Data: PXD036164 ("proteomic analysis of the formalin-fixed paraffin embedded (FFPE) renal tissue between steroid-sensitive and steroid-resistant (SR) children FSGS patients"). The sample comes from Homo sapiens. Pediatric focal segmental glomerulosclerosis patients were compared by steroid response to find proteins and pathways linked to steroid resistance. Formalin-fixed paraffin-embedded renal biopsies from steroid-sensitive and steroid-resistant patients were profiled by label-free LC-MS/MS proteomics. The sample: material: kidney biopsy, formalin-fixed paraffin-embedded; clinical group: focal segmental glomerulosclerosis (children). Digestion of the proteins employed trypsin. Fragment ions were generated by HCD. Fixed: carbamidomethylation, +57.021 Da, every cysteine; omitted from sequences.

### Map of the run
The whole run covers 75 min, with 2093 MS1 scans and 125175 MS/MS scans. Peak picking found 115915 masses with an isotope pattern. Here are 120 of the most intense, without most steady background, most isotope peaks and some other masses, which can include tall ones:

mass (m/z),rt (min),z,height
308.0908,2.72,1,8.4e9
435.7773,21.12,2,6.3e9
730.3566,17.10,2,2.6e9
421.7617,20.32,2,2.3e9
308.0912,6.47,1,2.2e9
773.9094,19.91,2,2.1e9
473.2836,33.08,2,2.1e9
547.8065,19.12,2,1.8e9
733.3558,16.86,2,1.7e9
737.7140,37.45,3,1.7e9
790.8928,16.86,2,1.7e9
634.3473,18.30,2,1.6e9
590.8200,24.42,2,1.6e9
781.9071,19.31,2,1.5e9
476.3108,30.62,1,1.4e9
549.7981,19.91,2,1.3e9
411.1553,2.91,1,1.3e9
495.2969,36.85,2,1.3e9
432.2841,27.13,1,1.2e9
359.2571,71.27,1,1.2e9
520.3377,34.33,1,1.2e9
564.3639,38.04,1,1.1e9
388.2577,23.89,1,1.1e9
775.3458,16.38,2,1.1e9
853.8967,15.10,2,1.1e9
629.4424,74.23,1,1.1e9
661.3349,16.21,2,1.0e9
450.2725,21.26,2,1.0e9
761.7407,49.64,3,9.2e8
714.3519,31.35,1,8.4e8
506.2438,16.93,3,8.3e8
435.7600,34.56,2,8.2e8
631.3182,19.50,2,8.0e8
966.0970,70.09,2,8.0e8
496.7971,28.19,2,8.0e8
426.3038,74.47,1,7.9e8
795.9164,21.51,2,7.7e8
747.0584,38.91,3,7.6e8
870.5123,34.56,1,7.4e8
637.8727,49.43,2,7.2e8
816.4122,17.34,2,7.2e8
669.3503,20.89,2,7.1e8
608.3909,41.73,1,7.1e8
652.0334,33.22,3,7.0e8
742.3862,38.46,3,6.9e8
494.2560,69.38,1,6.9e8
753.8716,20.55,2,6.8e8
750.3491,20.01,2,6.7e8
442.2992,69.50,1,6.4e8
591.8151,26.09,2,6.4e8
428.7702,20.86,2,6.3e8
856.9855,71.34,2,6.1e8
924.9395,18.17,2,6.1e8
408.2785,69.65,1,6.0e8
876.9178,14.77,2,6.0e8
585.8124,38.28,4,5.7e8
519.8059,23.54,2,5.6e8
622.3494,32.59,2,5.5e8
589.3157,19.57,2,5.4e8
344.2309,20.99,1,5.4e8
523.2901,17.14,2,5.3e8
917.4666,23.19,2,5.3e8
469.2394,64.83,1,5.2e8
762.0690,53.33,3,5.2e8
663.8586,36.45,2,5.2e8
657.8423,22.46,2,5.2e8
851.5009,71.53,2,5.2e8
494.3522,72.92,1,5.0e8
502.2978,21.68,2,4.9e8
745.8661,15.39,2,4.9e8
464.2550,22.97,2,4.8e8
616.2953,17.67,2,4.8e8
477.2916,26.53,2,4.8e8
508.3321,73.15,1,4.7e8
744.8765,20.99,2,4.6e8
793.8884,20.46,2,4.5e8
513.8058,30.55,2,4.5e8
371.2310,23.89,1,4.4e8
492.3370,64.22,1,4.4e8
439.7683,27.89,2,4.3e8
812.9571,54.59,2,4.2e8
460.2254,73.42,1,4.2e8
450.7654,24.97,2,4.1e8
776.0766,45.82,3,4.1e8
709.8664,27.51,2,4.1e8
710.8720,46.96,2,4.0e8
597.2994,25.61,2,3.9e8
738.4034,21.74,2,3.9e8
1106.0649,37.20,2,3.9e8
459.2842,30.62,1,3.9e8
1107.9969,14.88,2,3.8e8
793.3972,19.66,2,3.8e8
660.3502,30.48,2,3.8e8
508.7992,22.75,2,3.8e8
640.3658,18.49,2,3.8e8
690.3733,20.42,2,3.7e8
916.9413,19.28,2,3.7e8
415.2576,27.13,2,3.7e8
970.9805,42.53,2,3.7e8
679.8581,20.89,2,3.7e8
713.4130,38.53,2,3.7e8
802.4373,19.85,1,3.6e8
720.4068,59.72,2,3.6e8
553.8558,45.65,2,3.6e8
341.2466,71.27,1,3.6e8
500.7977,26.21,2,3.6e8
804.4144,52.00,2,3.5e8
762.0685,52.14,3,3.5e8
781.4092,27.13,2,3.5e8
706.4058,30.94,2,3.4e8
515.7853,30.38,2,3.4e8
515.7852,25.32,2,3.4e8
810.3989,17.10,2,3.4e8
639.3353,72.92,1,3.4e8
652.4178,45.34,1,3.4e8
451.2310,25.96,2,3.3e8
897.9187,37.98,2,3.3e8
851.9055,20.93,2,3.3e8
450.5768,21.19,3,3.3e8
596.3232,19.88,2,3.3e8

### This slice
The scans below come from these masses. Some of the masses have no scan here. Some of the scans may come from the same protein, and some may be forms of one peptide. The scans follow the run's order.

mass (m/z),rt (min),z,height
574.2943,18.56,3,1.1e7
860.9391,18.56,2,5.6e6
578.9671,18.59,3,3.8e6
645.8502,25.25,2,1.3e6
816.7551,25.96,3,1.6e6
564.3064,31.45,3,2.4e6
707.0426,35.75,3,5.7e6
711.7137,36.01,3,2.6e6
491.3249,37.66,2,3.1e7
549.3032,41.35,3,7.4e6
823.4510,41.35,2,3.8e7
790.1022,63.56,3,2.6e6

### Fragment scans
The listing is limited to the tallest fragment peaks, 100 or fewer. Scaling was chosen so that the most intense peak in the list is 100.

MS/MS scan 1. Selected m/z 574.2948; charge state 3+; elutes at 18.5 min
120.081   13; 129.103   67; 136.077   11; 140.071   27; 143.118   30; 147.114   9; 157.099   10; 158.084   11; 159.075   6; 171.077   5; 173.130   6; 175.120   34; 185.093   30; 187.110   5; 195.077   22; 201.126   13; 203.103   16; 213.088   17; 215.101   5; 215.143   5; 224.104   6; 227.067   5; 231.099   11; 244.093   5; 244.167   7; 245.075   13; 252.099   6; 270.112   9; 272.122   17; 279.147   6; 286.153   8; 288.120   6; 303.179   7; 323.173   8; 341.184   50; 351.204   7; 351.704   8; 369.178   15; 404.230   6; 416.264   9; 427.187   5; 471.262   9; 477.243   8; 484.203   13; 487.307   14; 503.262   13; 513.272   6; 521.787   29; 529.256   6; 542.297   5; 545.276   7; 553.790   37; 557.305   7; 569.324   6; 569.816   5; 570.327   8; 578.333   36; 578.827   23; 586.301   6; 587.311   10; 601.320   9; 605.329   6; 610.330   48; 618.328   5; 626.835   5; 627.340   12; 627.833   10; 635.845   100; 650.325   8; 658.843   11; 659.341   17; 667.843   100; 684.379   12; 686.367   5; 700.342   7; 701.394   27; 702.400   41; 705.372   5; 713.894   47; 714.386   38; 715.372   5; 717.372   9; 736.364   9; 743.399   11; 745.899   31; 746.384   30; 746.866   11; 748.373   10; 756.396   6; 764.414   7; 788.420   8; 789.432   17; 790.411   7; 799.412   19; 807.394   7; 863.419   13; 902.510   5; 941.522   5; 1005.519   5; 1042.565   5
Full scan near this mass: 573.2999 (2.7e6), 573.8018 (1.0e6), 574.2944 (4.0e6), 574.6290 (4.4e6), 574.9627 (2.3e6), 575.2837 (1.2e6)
Peak annotations:
* 175.120 = y1
* 303.179 = y2
* 416.264 = y3
* 487.307 = y4
* 748.373 = y6
* 863.419 = y7
* 1005.519 = y8
* 503.262 = y8++
* 553.790 = y9++
* 610.330 = y10++
* 667.843 = y11++
* 717.372 = y12++
* 231.099 = b2
* 288.120 = b3
* 286.153 = y2-NH3
* 684.379 = y6-CH4SO
* 799.412 = y7-CH4SO
* 941.522 = y8-CH4SO
* 471.262 = y8-CH4SO++
* 1042.565 = y9-CH4SO
* 521.787 = y9-CH4SO++
* 545.276 = y9-NH3++
* 578.333 = y10-CH4SO++
* 601.320 = y10-H2O++
* 635.845 = y11-CH4SO++
* 658.843 = y11-H2O++
* 213.088 = b2-H2O
* 270.112 = b3-H2O
* 369.178 = b4-H2O
* 484.203 = b5-H2O
* 203.103 = a2
* 659.341 = y11-H2O++ 13C
ID: ETGVDLTK(me)DNM(ox)ALQR (good)

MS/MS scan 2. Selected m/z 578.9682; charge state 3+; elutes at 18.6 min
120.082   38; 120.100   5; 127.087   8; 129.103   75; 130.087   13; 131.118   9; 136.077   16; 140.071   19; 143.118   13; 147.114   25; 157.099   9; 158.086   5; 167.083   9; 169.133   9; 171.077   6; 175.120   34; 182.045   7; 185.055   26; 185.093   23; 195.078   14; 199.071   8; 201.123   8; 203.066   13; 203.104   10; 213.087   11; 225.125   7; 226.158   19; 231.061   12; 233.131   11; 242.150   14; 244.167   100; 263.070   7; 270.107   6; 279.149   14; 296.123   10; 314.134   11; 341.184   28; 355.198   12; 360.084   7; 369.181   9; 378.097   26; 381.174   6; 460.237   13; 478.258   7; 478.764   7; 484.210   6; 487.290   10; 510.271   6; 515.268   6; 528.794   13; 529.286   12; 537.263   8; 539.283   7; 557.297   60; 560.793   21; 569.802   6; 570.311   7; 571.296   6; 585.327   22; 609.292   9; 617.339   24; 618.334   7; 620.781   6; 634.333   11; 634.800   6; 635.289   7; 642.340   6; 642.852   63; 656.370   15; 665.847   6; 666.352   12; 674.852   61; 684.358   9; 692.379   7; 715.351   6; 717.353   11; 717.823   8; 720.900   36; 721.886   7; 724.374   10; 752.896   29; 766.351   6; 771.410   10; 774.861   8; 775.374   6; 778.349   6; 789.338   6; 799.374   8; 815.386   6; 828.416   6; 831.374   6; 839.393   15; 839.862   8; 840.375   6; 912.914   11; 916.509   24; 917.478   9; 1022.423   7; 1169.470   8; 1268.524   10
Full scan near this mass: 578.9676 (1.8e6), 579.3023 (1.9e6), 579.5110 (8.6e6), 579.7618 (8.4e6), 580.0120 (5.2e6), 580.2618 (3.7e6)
Compared with scan 1, this peptide measures about 14.02 Da heavier. Recurring here: that scan's y1. Shifted by that mass, divided by the ion's charge: scan 1's y8++ to 510.271, y9++ to 560.793, y10++ to 617.339, y11++ to 674.852, y12++ to 724.374.
Peak annotations:
* 175.120 = y1
* 634.333 = y5
* 510.271 = y8++
* 560.793 = y9++
* 617.339 = y10++
* 674.852 = y11++
* 724.374 = y12++
* 752.896 = y13++
* 528.794 = y9-CH4SO++
* 642.852 = y11-CH4SO++
* 665.847 = y11-H2O++
* 720.900 = y13-CH4SO++
* 213.087 = b2-H2O
* 270.107 = b3-H2O
* 369.181 = b4-H2O
* 484.210 = b5-H2O
* 203.104 = a2
ID: ETGVDLTK(me2)DNM(ox)ALQR (good)

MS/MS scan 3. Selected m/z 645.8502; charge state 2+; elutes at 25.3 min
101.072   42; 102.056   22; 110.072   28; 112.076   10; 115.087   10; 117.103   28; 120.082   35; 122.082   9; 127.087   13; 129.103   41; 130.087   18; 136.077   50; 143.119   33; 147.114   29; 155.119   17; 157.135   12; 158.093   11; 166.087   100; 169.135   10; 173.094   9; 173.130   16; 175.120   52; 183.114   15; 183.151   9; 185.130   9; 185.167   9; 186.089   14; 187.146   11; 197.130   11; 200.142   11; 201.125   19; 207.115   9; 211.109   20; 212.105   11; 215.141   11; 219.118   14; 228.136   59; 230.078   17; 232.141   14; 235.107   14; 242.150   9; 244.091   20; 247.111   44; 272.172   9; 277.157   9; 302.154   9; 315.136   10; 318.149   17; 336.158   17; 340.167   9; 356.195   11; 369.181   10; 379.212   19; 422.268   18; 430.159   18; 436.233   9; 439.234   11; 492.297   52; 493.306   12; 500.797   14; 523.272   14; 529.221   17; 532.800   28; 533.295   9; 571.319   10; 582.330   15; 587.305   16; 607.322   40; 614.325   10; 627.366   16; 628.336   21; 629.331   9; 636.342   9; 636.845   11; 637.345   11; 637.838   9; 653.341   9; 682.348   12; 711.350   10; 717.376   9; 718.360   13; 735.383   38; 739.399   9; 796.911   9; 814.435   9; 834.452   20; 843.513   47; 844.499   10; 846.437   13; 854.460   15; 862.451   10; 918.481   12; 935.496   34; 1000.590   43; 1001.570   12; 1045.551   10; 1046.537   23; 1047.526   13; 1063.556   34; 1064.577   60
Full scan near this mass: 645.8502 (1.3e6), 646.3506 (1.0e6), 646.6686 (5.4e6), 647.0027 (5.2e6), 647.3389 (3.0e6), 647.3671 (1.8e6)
Peak annotations:
* 175.120 = y1
* 232.141 = y2
* 379.212 = y3
* 492.297 = y4
* 607.322 = y5
* 735.383 = y6
* 834.452 = y7
* 935.496 = y8
* 1063.556 = y9
* 228.136 = b2
* 356.195 = b3
* 158.093 = y1-NH3
* 717.376 = y6-H2O
* 718.360 = y6-NH3
* 918.481 = y8-NH3
* 1045.551 = y9-H2O
* 1046.537 = y9-NH3
* 523.272 = y9-H2O++
* 587.305 = y10-H2O++
* 211.109 = b2-NH3
* 439.234 = b4-H2O
* 200.142 = a2
* 636.845 = p-H2O++
* 101.072 = Imm-Q
* 120.082 = Imm-F
* 637.345 = p-H2O++ 13C
ID: VQQTVQDLFGR (firm)

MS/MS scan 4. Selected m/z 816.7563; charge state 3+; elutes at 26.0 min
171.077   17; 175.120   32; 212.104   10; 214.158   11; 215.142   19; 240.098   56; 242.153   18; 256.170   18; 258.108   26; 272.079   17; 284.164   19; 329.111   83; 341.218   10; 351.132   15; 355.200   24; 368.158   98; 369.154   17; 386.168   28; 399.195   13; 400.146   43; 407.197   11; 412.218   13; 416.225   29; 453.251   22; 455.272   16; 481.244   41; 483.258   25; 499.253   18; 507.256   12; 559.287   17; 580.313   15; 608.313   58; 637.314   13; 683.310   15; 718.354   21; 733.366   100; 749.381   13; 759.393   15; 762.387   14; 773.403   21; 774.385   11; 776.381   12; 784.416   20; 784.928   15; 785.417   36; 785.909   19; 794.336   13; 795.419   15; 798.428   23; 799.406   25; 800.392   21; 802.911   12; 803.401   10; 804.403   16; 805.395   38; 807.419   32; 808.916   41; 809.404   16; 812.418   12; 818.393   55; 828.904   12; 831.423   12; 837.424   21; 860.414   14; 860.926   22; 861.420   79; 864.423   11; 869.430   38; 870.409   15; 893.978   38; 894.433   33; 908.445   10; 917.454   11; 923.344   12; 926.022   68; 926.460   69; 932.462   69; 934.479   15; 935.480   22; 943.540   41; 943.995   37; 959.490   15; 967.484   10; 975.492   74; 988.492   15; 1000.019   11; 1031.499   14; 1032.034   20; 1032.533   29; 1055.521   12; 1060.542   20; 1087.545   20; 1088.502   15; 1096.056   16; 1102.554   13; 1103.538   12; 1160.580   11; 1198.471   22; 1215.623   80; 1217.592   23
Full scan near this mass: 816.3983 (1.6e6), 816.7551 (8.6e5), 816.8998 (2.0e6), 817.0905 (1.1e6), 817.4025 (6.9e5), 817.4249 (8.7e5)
Peak annotations:
* 507.256 = y4
* 749.381 = y6
* 864.423 = y7
* 718.354 = y13++
* 805.395 = y15++
* 869.430 = y16++
* 975.492 = y18++
* 1032.034 = y19++
* 1096.056 = y20++
* 258.108 = b2
* 386.168 = b3
* 499.253 = b4
* 1103.538 = y9-H2O
* 837.424 = y16-CH4SO++
* 860.414 = y16-H2O++
* 917.454 = y17-NH3++
* 1087.545 = y20-NH3++
* 240.098 = b2-H2O
* 368.158 = b3-H2O
* 481.244 = b4-H2O
* 580.313 = b5-H2O
* 784.416 = b15-NH3++
* 341.218 = int QIV
* 1032.533 = y19++ 13C
ID: EQQIVIQSSGGLSK(me)DDIENM(ox)VK (speculative) or EQQIVIQSSGGLSKD(me)DIENM(ox)VK (speculative)

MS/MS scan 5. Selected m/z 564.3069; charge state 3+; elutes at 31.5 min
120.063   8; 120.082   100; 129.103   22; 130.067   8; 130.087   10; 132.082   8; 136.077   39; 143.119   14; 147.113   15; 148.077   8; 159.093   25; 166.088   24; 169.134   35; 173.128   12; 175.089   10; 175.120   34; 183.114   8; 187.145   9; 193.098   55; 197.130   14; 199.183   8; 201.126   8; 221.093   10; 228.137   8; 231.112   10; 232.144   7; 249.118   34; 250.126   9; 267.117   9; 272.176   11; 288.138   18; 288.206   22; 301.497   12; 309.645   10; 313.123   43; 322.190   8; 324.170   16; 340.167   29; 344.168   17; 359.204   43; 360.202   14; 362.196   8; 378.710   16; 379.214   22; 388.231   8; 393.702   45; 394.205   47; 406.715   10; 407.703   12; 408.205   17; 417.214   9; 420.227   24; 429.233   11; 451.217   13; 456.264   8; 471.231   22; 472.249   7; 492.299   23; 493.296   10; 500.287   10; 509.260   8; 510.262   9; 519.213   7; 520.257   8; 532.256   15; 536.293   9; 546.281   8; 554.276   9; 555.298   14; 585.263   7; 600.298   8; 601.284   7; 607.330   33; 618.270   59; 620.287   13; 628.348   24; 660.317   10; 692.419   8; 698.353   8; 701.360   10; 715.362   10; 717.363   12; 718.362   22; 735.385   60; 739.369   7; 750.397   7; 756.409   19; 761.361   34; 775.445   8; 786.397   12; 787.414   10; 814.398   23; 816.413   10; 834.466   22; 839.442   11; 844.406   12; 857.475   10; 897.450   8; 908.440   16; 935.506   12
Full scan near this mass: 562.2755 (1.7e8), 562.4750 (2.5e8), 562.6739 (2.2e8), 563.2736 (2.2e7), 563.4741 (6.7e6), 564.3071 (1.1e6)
Peak annotations:
* 175.120 = y1
* 232.144 = y2
* 379.214 = y3
* 492.299 = y4
* 607.330 = y5
* 735.385 = y6
* 834.466 = y7
* 935.506 = y8
* 500.287 = b4
* 628.348 = b5
* 756.409 = b6
* 378.710 = b6++
* 857.475 = b7
* 429.233 = b7++
* 600.298 = b10++
* 717.363 = y6-H2O
* 718.362 = y6-NH3
* 739.369 = b6-NH3
* 839.442 = b7-H2O
* 420.227 = b7-H2O++
* 750.397 = b13-NH3++
* 120.082 = Imm-F
ID: M(ox)PK(me2)VQQTVQDLFGR (tentative) or MP(ox)K(me2)VQQTVQDLFGR (tentative)

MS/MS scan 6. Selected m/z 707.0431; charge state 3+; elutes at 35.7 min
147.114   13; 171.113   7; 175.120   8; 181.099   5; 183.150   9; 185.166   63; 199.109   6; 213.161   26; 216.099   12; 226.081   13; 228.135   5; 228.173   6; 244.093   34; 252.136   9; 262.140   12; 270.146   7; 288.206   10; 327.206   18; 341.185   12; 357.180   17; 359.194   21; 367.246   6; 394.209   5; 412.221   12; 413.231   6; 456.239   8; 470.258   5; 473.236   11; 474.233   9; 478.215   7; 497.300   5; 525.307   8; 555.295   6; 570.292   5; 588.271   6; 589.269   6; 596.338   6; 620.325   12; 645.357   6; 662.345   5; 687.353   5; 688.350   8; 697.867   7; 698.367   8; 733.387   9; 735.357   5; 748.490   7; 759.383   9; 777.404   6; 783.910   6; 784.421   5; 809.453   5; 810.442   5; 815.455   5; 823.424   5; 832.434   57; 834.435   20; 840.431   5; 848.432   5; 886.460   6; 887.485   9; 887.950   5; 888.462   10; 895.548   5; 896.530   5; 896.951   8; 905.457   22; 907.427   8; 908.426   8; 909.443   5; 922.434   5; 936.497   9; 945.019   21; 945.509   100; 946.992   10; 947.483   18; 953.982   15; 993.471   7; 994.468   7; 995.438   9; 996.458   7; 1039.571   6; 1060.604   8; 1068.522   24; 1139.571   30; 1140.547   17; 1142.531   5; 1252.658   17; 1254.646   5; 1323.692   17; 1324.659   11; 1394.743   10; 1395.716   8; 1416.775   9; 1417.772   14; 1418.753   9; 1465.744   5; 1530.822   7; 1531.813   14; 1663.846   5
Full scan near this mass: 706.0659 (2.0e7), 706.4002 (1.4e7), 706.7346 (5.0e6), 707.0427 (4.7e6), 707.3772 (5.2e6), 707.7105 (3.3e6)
Peak annotations:
* 147.114 = y1
* 262.140 = y2
* 478.215 = y4
* 620.325 = y5
* 735.357 = y6
* 848.432 = y7
* 905.457 = y8
* 1068.522 = y9
* 1139.571 = y10
* 570.292 = y10++
* 1252.658 = y11
* 1323.692 = y12
* 662.345 = y12++
* 1394.743 = y13
* 697.867 = y13++
* 1465.744 = y14
* 733.387 = y14++
* 783.910 = y15++
* 1663.846 = y16
* 832.434 = y16++
* 896.951 = y17++
* 953.982 = y18++
* 213.161 = b2
* 327.206 = b3
* 456.239 = b4
* 823.424 = y16-H2O++
* 887.950 = y17-H2O++
* 1254.646 = b13-NH3
* 185.166 = a2
* 252.136 = int PTA-H2O
* 270.146 = int PTA
* 341.185 = int PTAA
* 357.180 = int INE
* 359.194 = int K(me)SE
* 412.221 = int PTAAA
* 525.307 = int PTAAAL
* 698.367 = y13++ 13C
ID: VINEPTAAALAYGLDK(me)SEDK (good)

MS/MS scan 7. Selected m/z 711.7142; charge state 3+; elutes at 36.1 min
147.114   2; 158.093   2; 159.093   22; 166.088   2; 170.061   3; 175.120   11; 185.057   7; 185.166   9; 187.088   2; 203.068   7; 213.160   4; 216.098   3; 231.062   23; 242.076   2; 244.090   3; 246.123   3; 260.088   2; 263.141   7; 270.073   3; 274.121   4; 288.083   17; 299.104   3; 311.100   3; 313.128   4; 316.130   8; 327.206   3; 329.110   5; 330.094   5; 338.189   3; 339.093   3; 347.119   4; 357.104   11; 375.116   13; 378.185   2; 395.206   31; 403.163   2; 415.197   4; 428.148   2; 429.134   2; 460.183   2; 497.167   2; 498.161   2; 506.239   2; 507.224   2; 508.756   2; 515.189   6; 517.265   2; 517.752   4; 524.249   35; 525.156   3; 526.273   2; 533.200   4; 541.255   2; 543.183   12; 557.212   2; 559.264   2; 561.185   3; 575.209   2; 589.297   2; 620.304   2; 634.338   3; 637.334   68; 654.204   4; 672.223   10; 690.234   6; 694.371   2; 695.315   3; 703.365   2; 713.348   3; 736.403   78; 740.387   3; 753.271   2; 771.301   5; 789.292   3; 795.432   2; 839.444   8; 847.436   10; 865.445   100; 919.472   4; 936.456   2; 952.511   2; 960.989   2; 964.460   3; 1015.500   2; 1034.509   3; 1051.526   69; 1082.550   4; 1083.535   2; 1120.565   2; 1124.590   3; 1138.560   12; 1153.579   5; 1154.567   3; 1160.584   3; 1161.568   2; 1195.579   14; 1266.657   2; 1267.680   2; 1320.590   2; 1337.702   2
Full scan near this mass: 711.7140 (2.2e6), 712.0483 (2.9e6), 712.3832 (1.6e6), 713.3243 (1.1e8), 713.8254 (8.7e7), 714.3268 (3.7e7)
Peak annotations: nothing assigned
ID: unknown

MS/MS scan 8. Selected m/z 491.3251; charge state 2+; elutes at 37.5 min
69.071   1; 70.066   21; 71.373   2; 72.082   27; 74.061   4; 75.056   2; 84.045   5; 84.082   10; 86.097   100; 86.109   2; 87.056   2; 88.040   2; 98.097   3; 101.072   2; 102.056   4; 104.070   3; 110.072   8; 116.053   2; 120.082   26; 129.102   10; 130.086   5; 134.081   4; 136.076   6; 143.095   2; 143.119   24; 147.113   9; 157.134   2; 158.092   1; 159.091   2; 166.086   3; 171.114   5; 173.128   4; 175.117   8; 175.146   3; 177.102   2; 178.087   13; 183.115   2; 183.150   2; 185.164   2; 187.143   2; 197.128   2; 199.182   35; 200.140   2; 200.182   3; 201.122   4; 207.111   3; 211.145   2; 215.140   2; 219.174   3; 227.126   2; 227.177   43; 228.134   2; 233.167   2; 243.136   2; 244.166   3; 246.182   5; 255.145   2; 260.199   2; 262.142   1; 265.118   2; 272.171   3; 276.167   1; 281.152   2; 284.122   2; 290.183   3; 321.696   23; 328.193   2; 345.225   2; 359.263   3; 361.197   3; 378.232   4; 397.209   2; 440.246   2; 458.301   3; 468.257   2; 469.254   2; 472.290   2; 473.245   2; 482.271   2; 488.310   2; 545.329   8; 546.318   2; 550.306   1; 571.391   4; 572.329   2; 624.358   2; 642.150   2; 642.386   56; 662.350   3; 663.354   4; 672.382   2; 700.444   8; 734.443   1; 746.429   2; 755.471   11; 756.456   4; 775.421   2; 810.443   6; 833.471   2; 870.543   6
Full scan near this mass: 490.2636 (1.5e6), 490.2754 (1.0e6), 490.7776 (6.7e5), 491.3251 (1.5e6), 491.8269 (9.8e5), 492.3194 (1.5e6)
Peak annotations:
* 147.113 = y1
* 246.182 = y2
* 545.329 = y5
* 642.386 = y6
* 321.696 = y6++
* 755.471 = y7
* 378.232 = y7++
* 227.177 = b2
* 129.102 = y1-H2O
* 130.086 = y1-NH3
* 199.182 = a2
* 173.128 = int TV-CO
* 183.115 = int TV-H2O
* 183.150 = int LP-CO
* 201.122 = int TV
* 211.145 = int LP
* 397.209 = int PTPT
* 70.066 = Imm-P
* 72.082 = Imm-V
* 74.061 = Imm-T
* 84.082 = Imm-K-NH3
* 86.097 = Imm-L/I
ID: LLLPTPTVK (tentative)

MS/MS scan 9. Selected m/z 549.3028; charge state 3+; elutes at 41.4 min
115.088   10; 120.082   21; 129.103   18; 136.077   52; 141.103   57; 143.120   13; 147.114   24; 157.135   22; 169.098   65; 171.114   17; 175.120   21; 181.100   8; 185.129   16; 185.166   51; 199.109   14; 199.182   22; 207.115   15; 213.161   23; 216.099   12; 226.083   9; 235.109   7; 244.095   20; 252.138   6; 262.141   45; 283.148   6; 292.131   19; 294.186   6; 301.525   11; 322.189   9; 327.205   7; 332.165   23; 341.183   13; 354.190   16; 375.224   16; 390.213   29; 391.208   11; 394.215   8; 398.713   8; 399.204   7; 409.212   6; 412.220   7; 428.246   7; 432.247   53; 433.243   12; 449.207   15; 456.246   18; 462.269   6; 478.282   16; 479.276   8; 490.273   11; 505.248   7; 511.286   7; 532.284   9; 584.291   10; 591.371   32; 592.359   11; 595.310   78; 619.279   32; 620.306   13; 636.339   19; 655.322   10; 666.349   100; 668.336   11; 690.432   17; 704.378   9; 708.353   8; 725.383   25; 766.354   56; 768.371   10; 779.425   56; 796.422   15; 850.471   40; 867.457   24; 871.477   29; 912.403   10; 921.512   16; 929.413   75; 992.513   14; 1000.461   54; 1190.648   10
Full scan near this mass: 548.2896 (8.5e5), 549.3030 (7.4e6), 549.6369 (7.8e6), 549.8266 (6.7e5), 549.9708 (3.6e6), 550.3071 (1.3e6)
Relative to scan 6, the neutral mass is about 473.22 Da lighter. The peaks in common include scan 6's b2, b3, b4, y1 and y2. Moved by the same mass: scan 6's y8 to 432.247 (y4 here), y9 to 595.310 (y5 here), y10 to 666.349 (y6 here), y11 to 779.425 (y7 here), y12 to 850.471 (y8 here).
Peak annotations:
* 147.114 = y1
* 262.141 = y2
* 375.224 = y3
* 432.247 = y4
* 595.310 = y5
* 666.349 = y6
* 779.425 = y7
* 850.471 = y8
* 921.512 = y9
* 1190.648 = y12
* 213.161 = b2
* 327.205 = b3
* 456.246 = b4
* 725.383 = b7
* 796.422 = b8
* 867.457 = b9
* 129.103 = y1-H2O
* 636.339 = b6-H2O
* 708.353 = b7-NH3
* 185.166 = a2
* 143.120 = int GL-CO
* 157.135 = int AL-CO
* 171.114 = int GL
* 181.100 = int PT-H2O
* 185.129 = int AL
* 199.109 = int PT
* 207.115 = int AY-CO
* 216.099 = int NE-CO
* 226.083 = int NE-H2O
* 235.109 = int AY
* 244.095 = int NE
* 292.131 = int AYG
* 341.183 = int PTAA
* 412.220 = int PTAAA
* 449.207 = int YGLD
* 136.077 = Imm-Y
ID: VINEPTAAALAYGLDK (firm)

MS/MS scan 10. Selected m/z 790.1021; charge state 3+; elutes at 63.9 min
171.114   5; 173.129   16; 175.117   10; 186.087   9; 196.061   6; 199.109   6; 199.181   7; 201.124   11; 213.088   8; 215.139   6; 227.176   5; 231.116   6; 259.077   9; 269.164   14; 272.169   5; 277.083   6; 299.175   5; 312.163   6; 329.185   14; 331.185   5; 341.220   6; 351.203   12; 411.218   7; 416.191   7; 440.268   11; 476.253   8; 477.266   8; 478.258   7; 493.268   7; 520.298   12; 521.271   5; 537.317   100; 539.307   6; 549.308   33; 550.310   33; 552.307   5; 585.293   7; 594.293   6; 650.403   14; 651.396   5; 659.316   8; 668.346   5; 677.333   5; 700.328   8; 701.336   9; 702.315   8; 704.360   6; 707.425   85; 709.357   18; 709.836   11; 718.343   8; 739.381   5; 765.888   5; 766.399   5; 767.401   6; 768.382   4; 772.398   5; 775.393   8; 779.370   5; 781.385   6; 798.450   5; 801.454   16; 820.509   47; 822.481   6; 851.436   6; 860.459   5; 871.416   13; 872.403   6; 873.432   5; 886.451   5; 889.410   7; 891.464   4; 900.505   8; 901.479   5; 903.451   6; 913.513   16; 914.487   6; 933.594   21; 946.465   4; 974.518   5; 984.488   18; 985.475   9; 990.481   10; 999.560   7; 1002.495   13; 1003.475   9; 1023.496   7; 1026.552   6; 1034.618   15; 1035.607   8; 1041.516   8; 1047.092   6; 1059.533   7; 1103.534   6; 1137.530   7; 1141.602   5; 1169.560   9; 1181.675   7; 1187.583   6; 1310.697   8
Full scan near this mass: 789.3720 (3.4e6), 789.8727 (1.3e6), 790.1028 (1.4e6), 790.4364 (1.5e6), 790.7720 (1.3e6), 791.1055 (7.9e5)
Peak annotations: nothing assigned
ID: unknown

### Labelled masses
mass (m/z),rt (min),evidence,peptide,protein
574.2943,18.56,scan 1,ETGVDLTK(me)DNM(ox)ALQR,HSPA9
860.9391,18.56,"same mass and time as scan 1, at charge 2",ETGVDLTK(me)DNM(ox)ALQR,HSPA9
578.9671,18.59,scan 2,ETGVDLTK(me2)DNM(ox)ALQR,HSPA9
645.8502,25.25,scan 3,VQQTVQDLFGR,HSPA9
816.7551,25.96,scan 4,EQQIVIQSSGGLSK(me)DDIENM(ox)VK (only a guess),"HSPA9, if the peptide is right"
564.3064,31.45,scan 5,M(ox)PK(me2)VQQTVQDLFGR (site uncertain),HSPA9
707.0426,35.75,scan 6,VINEPTAAALAYGLDK(me)SEDK,HSPA9
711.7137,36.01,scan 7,unassigned,-
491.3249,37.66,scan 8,LLLPTPTVK (uncertain),-
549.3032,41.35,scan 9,VINEPTAAALAYGLDK,HSPA9
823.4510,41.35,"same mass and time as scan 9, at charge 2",VINEPTAAALAYGLDK,HSPA9
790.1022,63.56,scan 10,unassigned,-

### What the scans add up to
- Scans 1, 2, 3, 5, 6 and 9: 5 peptides of Stress-70 protein, mitochondrial (HSPA9, P38646). These scans cover residues 219-238, 293-307 and 392-405 of its 679 residues. Scan 4 may belong here too.